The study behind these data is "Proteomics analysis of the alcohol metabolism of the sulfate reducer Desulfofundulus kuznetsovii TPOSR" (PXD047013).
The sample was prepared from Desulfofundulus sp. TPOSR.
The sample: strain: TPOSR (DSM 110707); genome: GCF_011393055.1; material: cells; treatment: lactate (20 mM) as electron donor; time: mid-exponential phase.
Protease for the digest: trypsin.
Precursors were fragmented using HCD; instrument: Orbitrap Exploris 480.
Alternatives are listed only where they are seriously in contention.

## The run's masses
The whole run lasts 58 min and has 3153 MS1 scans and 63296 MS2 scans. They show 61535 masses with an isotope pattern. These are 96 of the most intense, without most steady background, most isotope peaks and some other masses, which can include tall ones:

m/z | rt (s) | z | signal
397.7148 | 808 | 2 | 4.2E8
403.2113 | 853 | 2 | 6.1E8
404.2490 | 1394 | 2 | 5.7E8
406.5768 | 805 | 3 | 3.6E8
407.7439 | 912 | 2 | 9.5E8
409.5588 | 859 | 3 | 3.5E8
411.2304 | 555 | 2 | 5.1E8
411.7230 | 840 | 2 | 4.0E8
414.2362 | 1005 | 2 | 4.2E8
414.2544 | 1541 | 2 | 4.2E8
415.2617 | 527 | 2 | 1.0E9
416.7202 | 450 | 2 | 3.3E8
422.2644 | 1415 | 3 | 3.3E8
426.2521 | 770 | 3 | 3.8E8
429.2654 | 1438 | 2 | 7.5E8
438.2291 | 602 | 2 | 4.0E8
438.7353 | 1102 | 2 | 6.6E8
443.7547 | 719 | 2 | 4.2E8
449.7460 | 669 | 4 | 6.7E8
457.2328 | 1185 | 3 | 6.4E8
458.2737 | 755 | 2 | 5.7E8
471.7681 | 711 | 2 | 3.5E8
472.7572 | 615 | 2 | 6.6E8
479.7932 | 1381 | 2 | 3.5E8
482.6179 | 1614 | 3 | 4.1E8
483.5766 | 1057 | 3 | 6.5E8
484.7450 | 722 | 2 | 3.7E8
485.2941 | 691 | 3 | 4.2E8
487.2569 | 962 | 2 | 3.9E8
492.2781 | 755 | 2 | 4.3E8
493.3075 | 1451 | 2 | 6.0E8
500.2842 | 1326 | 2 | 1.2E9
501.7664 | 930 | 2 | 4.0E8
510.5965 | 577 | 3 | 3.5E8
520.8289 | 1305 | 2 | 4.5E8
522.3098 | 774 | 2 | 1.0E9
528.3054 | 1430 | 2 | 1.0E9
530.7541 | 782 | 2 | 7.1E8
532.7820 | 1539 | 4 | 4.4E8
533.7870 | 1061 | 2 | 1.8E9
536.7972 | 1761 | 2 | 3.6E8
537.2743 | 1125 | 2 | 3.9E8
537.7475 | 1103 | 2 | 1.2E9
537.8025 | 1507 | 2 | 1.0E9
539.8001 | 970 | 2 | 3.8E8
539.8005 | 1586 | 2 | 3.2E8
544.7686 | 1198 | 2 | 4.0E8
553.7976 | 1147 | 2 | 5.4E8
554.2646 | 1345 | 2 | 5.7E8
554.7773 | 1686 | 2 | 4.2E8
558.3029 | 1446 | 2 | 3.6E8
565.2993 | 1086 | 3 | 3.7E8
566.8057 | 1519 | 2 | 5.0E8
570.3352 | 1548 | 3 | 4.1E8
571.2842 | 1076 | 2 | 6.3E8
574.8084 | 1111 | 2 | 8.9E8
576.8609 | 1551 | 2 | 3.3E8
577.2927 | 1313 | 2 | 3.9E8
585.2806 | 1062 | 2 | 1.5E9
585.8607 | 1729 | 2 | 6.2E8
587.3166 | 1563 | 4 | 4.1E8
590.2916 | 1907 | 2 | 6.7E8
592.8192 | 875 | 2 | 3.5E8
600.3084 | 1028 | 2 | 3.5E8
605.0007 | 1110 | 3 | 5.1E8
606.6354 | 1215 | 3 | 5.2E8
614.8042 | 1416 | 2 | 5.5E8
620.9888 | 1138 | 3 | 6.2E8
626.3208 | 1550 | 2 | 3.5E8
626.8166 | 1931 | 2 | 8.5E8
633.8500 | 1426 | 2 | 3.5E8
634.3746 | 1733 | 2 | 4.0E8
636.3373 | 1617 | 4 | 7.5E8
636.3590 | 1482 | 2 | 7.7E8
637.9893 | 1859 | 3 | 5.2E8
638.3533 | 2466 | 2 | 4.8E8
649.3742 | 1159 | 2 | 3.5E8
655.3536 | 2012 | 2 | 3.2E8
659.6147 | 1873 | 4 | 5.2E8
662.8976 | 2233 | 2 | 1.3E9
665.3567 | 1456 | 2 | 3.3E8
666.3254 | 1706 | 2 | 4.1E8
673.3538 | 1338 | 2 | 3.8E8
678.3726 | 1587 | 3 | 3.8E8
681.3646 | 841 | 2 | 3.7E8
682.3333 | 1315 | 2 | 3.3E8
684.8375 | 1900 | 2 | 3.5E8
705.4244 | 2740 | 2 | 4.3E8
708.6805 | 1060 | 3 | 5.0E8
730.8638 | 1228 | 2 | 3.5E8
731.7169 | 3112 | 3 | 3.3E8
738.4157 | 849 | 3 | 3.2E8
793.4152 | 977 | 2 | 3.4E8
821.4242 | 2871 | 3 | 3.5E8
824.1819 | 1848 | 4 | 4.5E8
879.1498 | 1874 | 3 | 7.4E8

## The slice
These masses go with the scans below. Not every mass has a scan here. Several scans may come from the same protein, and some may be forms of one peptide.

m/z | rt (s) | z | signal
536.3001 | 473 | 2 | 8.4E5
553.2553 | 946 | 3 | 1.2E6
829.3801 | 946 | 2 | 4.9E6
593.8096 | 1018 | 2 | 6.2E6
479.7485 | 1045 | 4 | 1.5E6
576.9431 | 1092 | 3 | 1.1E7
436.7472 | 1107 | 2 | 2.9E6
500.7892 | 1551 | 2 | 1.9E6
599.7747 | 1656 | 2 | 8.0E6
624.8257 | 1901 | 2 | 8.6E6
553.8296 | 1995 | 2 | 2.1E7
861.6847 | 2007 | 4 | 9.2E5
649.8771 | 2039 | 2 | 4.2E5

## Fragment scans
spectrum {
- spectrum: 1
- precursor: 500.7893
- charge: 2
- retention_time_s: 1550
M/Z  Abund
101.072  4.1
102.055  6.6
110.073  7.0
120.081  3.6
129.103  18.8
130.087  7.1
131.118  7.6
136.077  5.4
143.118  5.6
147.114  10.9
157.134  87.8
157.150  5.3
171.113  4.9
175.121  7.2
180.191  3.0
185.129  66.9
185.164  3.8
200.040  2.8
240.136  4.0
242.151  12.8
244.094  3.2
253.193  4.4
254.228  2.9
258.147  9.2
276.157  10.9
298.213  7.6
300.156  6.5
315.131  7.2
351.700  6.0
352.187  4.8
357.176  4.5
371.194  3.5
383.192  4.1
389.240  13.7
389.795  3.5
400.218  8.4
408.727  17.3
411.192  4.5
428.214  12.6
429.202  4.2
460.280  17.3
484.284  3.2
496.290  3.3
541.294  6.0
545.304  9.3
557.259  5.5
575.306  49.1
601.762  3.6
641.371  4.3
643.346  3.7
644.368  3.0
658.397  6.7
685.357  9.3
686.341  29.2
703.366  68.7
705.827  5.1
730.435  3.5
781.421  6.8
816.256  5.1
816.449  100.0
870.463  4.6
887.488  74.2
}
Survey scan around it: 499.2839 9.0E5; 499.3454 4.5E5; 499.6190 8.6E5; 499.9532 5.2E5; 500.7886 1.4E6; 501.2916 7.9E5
Explained peaks:
y1: 147.114
y2: 276.157
y3: 389.240
y4: 460.280
y5: 575.306
y6: 703.366
y6²⁺: 352.187
y7: 816.449
y7²⁺: 408.727
y8: 887.488
b2: 185.129
b3: 298.213
b5: 541.294
y1-H2O: 129.103
y1-NH3: 130.087
y2-H2O: 258.147
y6-H2O: 685.357
y6-NH3: 686.341
y7-NH3²⁺: 400.218
y8-NH3: 870.463
a2: 157.134
LQ internal: 242.151
QD internal: 244.094
DAL internal: 300.156
QDA internal: 315.131
LQD internal: 357.176
ALQD internal: 428.214
DALE internal: 429.202
immonium Q: 101.072
immonium E: 102.055
Top candidate: LALQDALEK (0.99)
Source protein: Uridylate kinase (pyrH, A0A1M6B361, Desulfofundulus thermosubterraneus)

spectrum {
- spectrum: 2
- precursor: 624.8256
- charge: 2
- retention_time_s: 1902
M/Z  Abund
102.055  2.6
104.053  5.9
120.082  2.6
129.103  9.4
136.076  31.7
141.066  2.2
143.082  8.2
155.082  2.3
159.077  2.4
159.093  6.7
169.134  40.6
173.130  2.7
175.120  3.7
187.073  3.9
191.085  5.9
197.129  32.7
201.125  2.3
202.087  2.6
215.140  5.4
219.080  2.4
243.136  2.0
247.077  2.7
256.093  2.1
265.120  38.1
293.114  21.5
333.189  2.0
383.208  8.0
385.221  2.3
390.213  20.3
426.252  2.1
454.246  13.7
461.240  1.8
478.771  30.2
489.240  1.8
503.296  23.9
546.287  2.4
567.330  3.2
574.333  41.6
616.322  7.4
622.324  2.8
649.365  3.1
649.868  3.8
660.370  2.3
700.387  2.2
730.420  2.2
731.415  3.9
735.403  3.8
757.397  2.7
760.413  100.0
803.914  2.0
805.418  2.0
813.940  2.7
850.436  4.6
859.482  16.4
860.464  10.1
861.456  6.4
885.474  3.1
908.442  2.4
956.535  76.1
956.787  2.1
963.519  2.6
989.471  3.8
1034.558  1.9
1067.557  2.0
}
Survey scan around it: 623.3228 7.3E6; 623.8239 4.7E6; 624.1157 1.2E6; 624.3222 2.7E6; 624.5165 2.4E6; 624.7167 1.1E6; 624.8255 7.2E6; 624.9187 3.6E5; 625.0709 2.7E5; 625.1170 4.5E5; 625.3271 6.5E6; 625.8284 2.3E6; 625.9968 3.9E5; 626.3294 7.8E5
Explained peaks:
y1: 175.120
y3: 333.189
y4: 390.213
y5: 503.296
y6: 574.333
y7: 760.413
y8: 859.482
y9: 956.535
y9²⁺: 478.771
b2: 293.114
b4: 489.240
a2: 265.120
a4: 461.240
GT-H2O internal: 141.066
GT internal: 159.077
PV-CO internal: 169.134
PV internal: 197.129
PVW internal: 383.208
PVWA internal: 454.246
PVWAI internal: 567.330
immonium E: 102.055
immonium Y: 136.076
immonium W: 159.093
Top candidate: YEPVWAIGTGR (0.99)
Source protein: Triosephosphate isomerase (tpiA, A0A1M6C4Q7, Desulfofundulus thermosubterraneus)

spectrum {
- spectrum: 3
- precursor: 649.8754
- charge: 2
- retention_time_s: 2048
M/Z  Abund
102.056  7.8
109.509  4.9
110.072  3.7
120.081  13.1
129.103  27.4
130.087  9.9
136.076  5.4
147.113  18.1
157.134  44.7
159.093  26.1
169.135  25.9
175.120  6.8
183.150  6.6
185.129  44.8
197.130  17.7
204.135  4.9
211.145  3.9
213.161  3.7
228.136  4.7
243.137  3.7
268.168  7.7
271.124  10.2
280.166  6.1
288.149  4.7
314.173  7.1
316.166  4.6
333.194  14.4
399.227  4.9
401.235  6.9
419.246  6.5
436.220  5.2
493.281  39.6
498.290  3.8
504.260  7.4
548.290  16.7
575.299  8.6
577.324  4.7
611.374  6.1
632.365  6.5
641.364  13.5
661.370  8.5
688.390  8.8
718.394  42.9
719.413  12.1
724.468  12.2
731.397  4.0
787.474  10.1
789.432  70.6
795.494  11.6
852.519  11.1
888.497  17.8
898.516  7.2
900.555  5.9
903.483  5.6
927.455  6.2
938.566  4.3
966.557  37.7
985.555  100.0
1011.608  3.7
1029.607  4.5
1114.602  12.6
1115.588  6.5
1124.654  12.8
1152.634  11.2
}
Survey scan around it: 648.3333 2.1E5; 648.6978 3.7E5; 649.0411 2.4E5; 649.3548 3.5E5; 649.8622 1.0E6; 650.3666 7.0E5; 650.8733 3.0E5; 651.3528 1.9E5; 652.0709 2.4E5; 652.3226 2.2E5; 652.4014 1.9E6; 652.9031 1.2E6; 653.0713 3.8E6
Explained peaks:
y1: 147.113
y2: 333.194
y4: 504.260
y5: 575.299
y6: 688.390
y8: 898.516
y9: 1011.608
b2: 288.149
b3: 401.235
b4: 498.290
b5: 611.374
b6: 724.468
b7: 795.494
b8: 852.519
b9: 966.557
b10: 1152.634
y1-H2O: 129.103
y1-NH3: 130.087
y2-NH3: 316.166
b2-NH3: 271.124
a9: 938.566
a10: 1124.654
prec-NH3²⁺: 641.364
immonium W: 159.093
Top candidate: MRIPLLAGNWK (0.99)
Source protein: Triosephosphate isomerase (tpiA, A0A1M6C4Q7, Desulfofundulus thermosubterraneus)
Likely co-fragmented peptide: ALEPVAGIELMR (2+), giving y1 175.120, b2 185.129, b3 314.173, y3 419.246, y4 548.290, y5 661.370, y6 718.394, y7 789.432, y8 888.497, y9 985.555, y10 1114.602

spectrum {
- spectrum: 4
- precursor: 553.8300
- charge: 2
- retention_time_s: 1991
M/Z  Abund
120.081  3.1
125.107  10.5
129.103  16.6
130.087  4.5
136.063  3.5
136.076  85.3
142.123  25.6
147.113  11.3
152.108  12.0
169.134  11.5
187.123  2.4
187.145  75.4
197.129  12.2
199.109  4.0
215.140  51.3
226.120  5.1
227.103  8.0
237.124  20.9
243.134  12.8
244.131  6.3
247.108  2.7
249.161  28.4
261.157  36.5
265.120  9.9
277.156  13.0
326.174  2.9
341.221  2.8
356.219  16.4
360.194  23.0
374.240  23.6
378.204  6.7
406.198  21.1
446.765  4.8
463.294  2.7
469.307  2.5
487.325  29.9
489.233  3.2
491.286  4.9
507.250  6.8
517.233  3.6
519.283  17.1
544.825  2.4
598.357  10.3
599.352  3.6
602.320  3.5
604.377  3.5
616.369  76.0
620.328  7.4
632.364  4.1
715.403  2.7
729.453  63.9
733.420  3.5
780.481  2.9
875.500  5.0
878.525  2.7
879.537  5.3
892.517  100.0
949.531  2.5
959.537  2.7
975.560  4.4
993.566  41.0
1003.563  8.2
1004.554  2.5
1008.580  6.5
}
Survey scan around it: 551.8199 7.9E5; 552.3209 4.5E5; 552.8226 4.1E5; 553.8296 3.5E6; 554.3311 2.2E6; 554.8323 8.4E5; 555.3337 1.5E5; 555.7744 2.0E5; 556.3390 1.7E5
Explained peaks:
y1: 147.113
y2: 261.157
y3: 374.240
y4: 487.325
y5: 616.369
y6: 729.453
y7: 892.517
y7²⁺: 446.765
y8: 993.566
b2: 215.140
b3: 378.204
b4: 491.286
b5: 620.328
b6: 733.420
y1-H2O: 129.103
y1-NH3: 130.087
y2-NH3: 244.131
y5-H2O: 598.357
y7-NH3: 875.500
y8-H2O: 975.560
b2-H2O: 197.129
b3-H2O: 360.194
b5-H2O: 602.320
b6-H2O: 715.403
a2: 187.145
a4: 463.294
prec-H2O²⁺: 544.825
TY-CO internal: 237.124
IE internal: 243.134
TY-H2O internal: 247.108
YI-CO internal: 249.161
TY internal: 265.120
YI internal: 277.156
LLN internal: 341.221
IEL internal: 356.219
YIE internal: 406.198
IELL internal: 469.307
TYIE internal: 507.250
YIEL internal: 519.283
immonium Y: 136.076
Top candidate: LTYIELLNK (0.99)
Source protein: Uridylate kinase (pyrH, A0A1M6B361, Desulfofundulus thermosubterraneus)

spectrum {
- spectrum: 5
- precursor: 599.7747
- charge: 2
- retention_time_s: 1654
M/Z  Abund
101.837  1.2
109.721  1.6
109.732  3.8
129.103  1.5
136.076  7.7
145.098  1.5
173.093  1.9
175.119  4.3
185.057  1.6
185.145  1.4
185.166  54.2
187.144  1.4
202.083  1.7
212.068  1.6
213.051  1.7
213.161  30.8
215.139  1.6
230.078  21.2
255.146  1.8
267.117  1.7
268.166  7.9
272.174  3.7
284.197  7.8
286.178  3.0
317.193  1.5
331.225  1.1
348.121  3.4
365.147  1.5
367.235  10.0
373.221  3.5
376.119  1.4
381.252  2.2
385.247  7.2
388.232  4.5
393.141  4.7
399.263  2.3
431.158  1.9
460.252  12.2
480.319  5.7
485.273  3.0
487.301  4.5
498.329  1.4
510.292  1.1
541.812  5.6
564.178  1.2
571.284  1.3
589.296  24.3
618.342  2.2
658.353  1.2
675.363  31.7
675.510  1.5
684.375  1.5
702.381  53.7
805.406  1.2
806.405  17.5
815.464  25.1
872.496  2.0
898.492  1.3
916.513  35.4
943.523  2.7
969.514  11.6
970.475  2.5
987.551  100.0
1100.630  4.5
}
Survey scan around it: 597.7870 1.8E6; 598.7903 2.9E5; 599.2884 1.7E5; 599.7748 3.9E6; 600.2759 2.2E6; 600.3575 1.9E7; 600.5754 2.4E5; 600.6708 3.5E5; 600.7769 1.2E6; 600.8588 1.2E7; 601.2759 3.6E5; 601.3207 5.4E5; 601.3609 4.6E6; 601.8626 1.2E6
Explained peaks:
y1: 175.119
y3: 317.193
y4: 388.232
y5: 487.301
y6: 618.342
y7: 675.363
y8: 806.405
b2: 230.078
b3: 393.141
b2-H2O: 212.068
b2-NH3: 213.051
b3-NH3: 376.119
b5-NH3: 564.178
a2: 202.083
a3: 365.147
immonium Y: 136.076
Top candidate: DNYMGMVAAAR (0.99)
Source protein: Heterodisulfide reductase subunit B (SAMN02745219_01634, A0A1M6G5B7, Desulfofundulus thermosubterraneus)
Likely co-fragmented peptide: VIATILESTPR (2+), giving b2 213.161, y2 272.174, b3 284.197, y3 373.221, b4 385.247, y4 460.252, b5 498.329, y5 589.296, y6 702.381, y7 815.464, y8 916.513, y9 987.551, y10 1100.630

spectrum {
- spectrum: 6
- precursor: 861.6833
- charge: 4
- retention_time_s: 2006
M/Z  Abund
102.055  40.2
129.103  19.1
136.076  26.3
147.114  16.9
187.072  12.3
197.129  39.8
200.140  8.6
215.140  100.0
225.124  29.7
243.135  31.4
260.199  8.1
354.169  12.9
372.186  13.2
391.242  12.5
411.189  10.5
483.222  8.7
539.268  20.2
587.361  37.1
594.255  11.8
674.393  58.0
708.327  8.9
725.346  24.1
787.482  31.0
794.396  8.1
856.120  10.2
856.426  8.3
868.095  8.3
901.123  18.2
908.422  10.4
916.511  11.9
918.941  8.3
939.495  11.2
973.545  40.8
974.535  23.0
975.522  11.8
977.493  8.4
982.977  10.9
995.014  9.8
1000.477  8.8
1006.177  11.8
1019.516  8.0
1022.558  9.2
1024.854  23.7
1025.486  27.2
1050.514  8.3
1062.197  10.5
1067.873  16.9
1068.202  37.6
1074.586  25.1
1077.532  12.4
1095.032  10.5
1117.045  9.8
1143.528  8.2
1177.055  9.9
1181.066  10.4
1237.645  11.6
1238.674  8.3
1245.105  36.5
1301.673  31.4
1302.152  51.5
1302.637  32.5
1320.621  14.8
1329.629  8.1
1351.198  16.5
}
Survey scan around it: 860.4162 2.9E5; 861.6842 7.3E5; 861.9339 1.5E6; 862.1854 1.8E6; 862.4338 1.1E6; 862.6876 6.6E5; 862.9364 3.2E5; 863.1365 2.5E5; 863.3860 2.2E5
Explained peaks:
y1: 147.114
y2: 260.199
y3: 391.242
y5: 587.361
y6: 674.393
y7: 787.482
y8: 916.511
y9: 973.545
y10: 1074.586
y11: 1237.645
b2: 243.135
y1-H2O: 129.103
b2-H2O: 225.124
b3-H2O: 354.169
b4-H2O: 411.189
b7-H2O: 725.346
a1: 102.055
a2: 215.140
prec-H2O⁴⁺: 856.426
EG internal: 187.072
PV internal: 197.129
immonium Y: 136.076
Top candidate: ELEGSNIVLGAQNM[Oxidation]HHAEEGAYTGEISPVMLK via the M+3 peak (0.55); alternatively ELEGSNIVLGAQNMH[Oxidation]HAEEGAYTGEISPVMLK via the M+3 peak (0.15); alternatively ELEGSNIVLGAQNMHH[Oxidation]AEEGAYTGEISPVMLK via the M+3 peak (0.15); alternatively another sequence or form (0.15)
These differ only in where the modification sits.
Source protein: Triosephosphate isomerase (tpiA, A0A1M6C4Q7, Desulfofundulus thermosubterraneus)

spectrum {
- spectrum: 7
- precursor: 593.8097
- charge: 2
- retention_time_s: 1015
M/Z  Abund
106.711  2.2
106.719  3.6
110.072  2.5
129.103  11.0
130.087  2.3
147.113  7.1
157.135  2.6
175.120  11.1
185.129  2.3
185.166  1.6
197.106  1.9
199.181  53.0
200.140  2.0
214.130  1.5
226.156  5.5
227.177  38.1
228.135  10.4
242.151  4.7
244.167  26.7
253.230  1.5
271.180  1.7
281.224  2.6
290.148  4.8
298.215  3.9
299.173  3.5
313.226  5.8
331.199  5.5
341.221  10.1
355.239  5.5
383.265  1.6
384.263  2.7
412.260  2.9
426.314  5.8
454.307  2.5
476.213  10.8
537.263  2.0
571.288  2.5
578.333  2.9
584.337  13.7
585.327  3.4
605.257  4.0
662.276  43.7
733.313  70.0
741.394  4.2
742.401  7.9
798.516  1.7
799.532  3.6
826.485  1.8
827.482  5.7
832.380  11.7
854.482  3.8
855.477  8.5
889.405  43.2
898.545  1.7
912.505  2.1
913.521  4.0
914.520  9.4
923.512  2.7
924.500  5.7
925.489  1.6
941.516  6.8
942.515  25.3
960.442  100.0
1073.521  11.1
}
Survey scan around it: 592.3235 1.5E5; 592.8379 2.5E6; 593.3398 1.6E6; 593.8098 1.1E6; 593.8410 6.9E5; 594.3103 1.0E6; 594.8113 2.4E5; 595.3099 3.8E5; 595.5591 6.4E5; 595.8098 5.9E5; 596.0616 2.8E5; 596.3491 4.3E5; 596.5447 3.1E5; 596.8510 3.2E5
Explained peaks:
y1: 175.120
y2: 290.148
y4: 476.213
y5: 605.257
y6: 662.276
y7: 733.313
y8: 832.380
y9: 889.405
y10: 960.442
y11: 1073.521
y11²⁺: 537.263
b2: 227.177
b3: 298.215
b4: 355.239
b5: 454.307
a2: 199.181
LA-CO internal: 157.135
LA internal: 185.129
AGV internal: 228.135
LAG internal: 242.151
AGVA internal: 299.173
LAGV internal: 341.221
Top candidate: ILAGVAGEGEDR (0.99)
Source protein: Heterodisulfide reductase subunit B (SAMN02745219_01634, A0A1M6G5B7, Desulfofundulus thermosubterraneus)
Likely co-fragmented peptide: GRVEELGLSPK (2+), giving y1 147.113, b2 214.130, y2 244.167, y3 331.199, b5 571.288, b7 741.394, b8 854.482, b9 941.516

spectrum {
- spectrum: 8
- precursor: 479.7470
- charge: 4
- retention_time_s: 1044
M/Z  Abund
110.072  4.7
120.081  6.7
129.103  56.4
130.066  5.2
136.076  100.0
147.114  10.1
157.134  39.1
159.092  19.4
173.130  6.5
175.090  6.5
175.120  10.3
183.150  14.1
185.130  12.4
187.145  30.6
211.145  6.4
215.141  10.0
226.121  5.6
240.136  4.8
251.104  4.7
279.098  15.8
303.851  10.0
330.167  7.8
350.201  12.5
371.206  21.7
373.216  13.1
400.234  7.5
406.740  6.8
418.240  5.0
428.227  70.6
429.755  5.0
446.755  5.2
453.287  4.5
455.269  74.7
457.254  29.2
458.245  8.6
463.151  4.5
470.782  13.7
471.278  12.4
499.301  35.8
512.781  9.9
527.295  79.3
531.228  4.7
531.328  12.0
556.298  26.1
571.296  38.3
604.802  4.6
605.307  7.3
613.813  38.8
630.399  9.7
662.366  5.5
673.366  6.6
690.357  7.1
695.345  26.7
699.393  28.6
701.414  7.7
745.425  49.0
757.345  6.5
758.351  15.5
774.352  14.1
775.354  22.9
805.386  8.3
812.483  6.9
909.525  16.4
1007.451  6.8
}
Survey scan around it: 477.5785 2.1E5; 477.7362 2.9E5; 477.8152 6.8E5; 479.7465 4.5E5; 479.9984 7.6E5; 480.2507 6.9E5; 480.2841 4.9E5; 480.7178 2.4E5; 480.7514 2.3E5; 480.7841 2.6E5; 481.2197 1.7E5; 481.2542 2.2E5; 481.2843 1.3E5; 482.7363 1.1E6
Explained peaks:
y1: 175.120
y4: 457.254
y5: 571.296
y6: 699.393
y6²⁺: 350.201
y7: 812.483
y7²⁺: 406.740
y8: 909.525
y8²⁺: 455.269
y8³⁺: 303.851
y9²⁺: 512.781
y10²⁺: 556.298
y11²⁺: 613.813
y12²⁺: 695.345
b3: 371.206
b4: 428.227
b5: 527.295
b6: 690.357
b7: 805.386
b9: 1007.451
y8-NH3²⁺: 446.755
y11-H2O²⁺: 604.802
y11-NH3²⁺: 605.307
a4: 400.234
a5: 499.301
a6: 662.366
PL-CO internal: 183.150
PL internal: 211.145
YD-CO internal: 251.104
YD internal: 279.098
PLKN internal: 453.287
immonium Y: 136.076
Top candidate: RVN[Deamidated]GVYDSDPLKNPNAR (0.95)
Source protein: Uridylate kinase (pyrH, A0A1M6B361, Desulfofundulus thermosubterraneus)

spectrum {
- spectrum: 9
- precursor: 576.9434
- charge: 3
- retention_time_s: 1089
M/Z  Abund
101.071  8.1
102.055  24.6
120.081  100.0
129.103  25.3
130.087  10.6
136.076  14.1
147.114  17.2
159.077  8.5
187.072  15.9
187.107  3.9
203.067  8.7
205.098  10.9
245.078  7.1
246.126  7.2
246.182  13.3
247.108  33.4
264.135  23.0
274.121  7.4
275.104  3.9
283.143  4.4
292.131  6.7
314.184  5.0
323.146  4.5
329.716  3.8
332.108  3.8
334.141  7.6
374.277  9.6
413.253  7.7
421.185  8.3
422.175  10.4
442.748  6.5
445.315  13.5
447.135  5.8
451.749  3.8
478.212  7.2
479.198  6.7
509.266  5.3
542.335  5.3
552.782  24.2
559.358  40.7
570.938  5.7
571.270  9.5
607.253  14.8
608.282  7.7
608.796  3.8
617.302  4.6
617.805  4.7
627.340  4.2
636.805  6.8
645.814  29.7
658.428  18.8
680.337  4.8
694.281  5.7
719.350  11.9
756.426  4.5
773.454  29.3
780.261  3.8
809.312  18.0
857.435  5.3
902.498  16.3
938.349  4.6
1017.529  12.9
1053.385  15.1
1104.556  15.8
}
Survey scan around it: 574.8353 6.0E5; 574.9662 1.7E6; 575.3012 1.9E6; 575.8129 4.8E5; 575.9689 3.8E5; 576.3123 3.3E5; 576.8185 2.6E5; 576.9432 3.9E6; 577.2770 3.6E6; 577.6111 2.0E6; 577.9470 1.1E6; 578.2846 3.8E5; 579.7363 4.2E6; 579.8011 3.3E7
Explained peaks:
y1: 147.114
y2: 246.182
y3: 374.277
y4: 445.315
y5: 559.358
y6: 658.428
y6²⁺: 329.716
y7: 773.454
y8: 902.498
y8²⁺: 451.749
y9: 1017.529
y9²⁺: 509.266
y10: 1104.556
y10²⁺: 552.782
y11²⁺: 617.302
y12²⁺: 645.814
y13²⁺: 719.350
b2: 292.131
y1-H2O: 129.103
y1-NH3: 130.087
y5-NH3: 542.335
y7-NH3: 756.426
y8-H2O²⁺: 442.748
y11-NH3²⁺: 608.796
y12-H2O²⁺: 636.805
b2-H2O: 274.121
b2-NH3: 275.104
b3-H2O: 421.185
b3-NH3: 422.175
b4-H2O: 478.212
b4-NH3: 479.198
b5-H2O: 607.253
b6-H2O: 694.281
b7-H2O: 809.312
b8-H2O: 938.349
b9-H2O: 1053.385
a1: 101.071
a2: 264.135
prec-H2O³⁺: 570.938
prec-NH3³⁺: 571.270
GE-CO internal: 159.077
GE internal: 187.072
SD internal: 203.067
FG internal: 205.098
DE internal: 245.078
NAK internal: 314.184
ESD internal: 332.108
FGE internal: 334.141
VNAK internal: 413.253
SDED internal: 447.135
immonium E: 102.055
immonium F: 120.081
immonium Y: 136.076
y11²⁺ iso1: 617.805
Top candidate: QYFGESDEDVNAKVK (0.99)
Source protein: Triosephosphate isomerase (tpiA, A0A1M6C4Q7, Desulfofundulus thermosubterraneus)

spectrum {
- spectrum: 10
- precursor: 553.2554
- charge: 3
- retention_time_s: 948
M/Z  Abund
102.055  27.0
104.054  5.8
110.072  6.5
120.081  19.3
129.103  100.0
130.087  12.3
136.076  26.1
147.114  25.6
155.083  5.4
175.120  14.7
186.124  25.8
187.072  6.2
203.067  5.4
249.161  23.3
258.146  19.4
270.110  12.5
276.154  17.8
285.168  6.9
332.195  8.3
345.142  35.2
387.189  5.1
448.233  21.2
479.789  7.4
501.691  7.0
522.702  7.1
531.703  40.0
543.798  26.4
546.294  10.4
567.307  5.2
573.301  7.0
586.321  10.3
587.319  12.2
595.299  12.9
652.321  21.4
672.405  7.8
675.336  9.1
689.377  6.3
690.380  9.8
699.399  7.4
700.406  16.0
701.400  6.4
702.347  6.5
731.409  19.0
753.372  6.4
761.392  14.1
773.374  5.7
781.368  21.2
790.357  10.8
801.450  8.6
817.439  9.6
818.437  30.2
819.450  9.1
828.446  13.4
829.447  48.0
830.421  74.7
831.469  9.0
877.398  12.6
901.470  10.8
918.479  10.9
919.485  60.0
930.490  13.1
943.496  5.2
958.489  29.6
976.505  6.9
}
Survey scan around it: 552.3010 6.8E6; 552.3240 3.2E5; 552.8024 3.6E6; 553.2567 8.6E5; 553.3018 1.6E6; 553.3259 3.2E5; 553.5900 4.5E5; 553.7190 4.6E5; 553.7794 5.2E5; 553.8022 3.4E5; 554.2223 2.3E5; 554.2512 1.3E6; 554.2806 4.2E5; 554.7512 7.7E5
Explained peaks:
y1: 147.114
y3: 332.195
y5: 546.294
y6: 675.336
y7: 790.357
y8: 877.398
b2: 285.168
b3: 448.233
b4: 595.299
b5: 652.321
b6: 781.368
y1-H2O: 129.103
y1-NH3: 130.087
a4: 567.307
a6: 753.372
immonium E: 102.055
immonium F: 120.081
immonium Y: 136.076
Top candidate: RQYFGESDEDVNAK (0.99)
Source protein: Triosephosphate isomerase (tpiA, A0A1M6C4Q7, Desulfofundulus thermosubterraneus)

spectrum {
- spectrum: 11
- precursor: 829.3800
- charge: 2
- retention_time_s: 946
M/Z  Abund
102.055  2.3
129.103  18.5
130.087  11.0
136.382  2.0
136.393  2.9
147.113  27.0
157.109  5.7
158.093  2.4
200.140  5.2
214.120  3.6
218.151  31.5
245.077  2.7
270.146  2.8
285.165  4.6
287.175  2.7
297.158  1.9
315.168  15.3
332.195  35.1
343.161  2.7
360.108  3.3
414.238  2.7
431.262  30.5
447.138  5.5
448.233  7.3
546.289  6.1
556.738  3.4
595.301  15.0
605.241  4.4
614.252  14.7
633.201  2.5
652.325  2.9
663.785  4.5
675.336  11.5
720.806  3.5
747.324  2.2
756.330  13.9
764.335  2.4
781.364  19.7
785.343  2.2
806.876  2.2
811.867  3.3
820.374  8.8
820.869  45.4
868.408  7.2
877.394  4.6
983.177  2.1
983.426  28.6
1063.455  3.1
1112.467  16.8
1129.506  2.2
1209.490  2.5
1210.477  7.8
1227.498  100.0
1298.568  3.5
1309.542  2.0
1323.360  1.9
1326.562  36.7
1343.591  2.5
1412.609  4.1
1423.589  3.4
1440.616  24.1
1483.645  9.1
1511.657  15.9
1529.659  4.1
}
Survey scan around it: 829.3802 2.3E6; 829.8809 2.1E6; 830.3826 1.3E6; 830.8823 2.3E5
The same neutral mass as scan 10, in a different charge state and at about the same time. Shared peaks include scan 10's b4, b5, b6, y1, y3, y5, y6 and y8.
Explained peaks:
y1: 147.113
y2: 218.151
y3: 332.195
y4: 431.262
y5: 546.289
y6: 675.336
y8: 877.394
y10: 1063.455
b2: 285.165
b3: 448.233
b4: 595.301
b5: 652.325
b6: 781.364
b7: 868.408
b8: 983.426
b9: 1112.467
b9²⁺: 556.738
b10: 1227.498
b10²⁺: 614.252
b11: 1326.562
b11²⁺: 663.785
b12: 1440.616
b12²⁺: 720.806
b13: 1511.657
b13²⁺: 756.330
y1-H2O: 129.103
y1-NH3: 130.087
y2-H2O: 200.140
y3-NH3: 315.168
y4-NH3: 414.238
y13-H2O: 1483.645
b6-NH3: 764.335
b10-H2O: 1209.490
b10-NH3: 1210.477
b10-H2O²⁺: 605.241
b11-NH3: 1309.542
b12-NH3: 1423.589
b13-H2O²⁺: 747.324
a11: 1298.568
a12: 1412.609
prec-H2O²⁺: 820.374
prec-NH3²⁺: 820.869
VN internal: 214.120
DE internal: 245.077
DED internal: 360.108
SDED internal: 447.138
immonium E: 102.055
Top candidate: RQYFGESDEDVNAK (0.99)
Source protein: Triosephosphate isomerase (tpiA, A0A1M6C4Q7, Desulfofundulus thermosubterraneus)

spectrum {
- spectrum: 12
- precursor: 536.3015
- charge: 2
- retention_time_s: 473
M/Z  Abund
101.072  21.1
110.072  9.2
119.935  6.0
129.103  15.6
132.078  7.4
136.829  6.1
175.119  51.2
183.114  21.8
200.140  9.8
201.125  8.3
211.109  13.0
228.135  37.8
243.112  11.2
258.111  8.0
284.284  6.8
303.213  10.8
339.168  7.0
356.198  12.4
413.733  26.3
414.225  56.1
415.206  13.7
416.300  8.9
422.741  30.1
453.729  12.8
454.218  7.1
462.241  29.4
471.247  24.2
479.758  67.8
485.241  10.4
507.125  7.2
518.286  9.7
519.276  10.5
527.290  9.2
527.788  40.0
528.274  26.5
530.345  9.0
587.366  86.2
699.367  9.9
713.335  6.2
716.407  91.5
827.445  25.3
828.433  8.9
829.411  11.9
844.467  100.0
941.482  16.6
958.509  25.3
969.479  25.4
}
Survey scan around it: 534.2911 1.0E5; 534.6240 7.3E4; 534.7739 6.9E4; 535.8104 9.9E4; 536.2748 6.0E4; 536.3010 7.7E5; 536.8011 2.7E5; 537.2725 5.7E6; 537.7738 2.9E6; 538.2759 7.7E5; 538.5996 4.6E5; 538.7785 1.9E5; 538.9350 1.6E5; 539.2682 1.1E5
Explained peaks:
y1: 175.119
y2: 303.213
y3: 416.300
y4: 530.345
y5: 587.366
y6: 716.407
y7: 844.467
y7²⁺: 422.741
y8: 958.509
y8²⁺: 479.758
b2: 228.135
b3: 356.198
b4: 485.241
y7-NH3: 827.445
y7-H2O²⁺: 413.733
y7-NH3²⁺: 414.225
y8-NH3: 941.482
y8-NH3²⁺: 471.247
b2-NH3: 211.109
b3-NH3: 339.168
a2: 200.140
prec-H2O²⁺: 527.290
prec-NH3²⁺: 527.788
QE internal: 258.111
immonium Q: 101.072
Top candidate: LNQEGNIKR (0.99)
Source protein: Uridylate kinase (pyrH, A0A1M6B361, Desulfofundulus thermosubterraneus)

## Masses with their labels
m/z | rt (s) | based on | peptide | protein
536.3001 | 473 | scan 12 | LNQEGNIKR | pyrH
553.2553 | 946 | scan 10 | RQYFGESDEDVNAK | tpiA
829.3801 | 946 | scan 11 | RQYFGESDEDVNAK | tpiA
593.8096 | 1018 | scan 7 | ILAGVAGEGEDR | Heterodisulfide reductase subunit B (A0A1M6G5B7)
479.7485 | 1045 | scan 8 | RVN[Deamidated]GVYDSDPLKNPNAR | pyrH
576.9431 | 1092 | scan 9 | QYFGESDEDVNAKVK | tpiA
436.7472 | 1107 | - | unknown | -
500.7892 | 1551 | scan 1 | LALQDALEK | pyrH
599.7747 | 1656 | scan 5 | DNYMGMVAAAR | Heterodisulfide reductase subunit B (A0A1M6G5B7)
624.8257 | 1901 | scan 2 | YEPVWAIGTGR | tpiA
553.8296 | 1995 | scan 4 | LTYIELLNK | pyrH
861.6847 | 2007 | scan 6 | ELEGSNIVLGAQNM[Oxidation]HHAEEGAYTGEISPVMLK via the M+3 peak (site uncertain) | tpiA
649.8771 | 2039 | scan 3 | MRIPLLAGNWK | tpiA

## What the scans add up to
- Scans 1, 4, 8 and 12: 4 peptides of Uridylate kinase (pyrH, A0A1M6B361, Desulfofundulus thermosubterraneus). These scans cover residues 87-95, 164-180, 185-193 and 218-226 of its 243 residues.
- Scans 2, 3, 6, 9, 10 and 11: 5 peptides of Triosephosphate isomerase (tpiA, A0A1M6C4Q7, Desulfofundulus thermosubterraneus). These scans cover residues 1-11, 53-84, 99-114 and 166-176 of its 253 residues.
- Scans 5 and 7: 2 peptides of Heterodisulfide reductase subunit B (SAMN02745219_01634, A0A1M6G5B7, Desulfofundulus thermosubterraneus). These scans cover residues 51-73 of its 292 residues.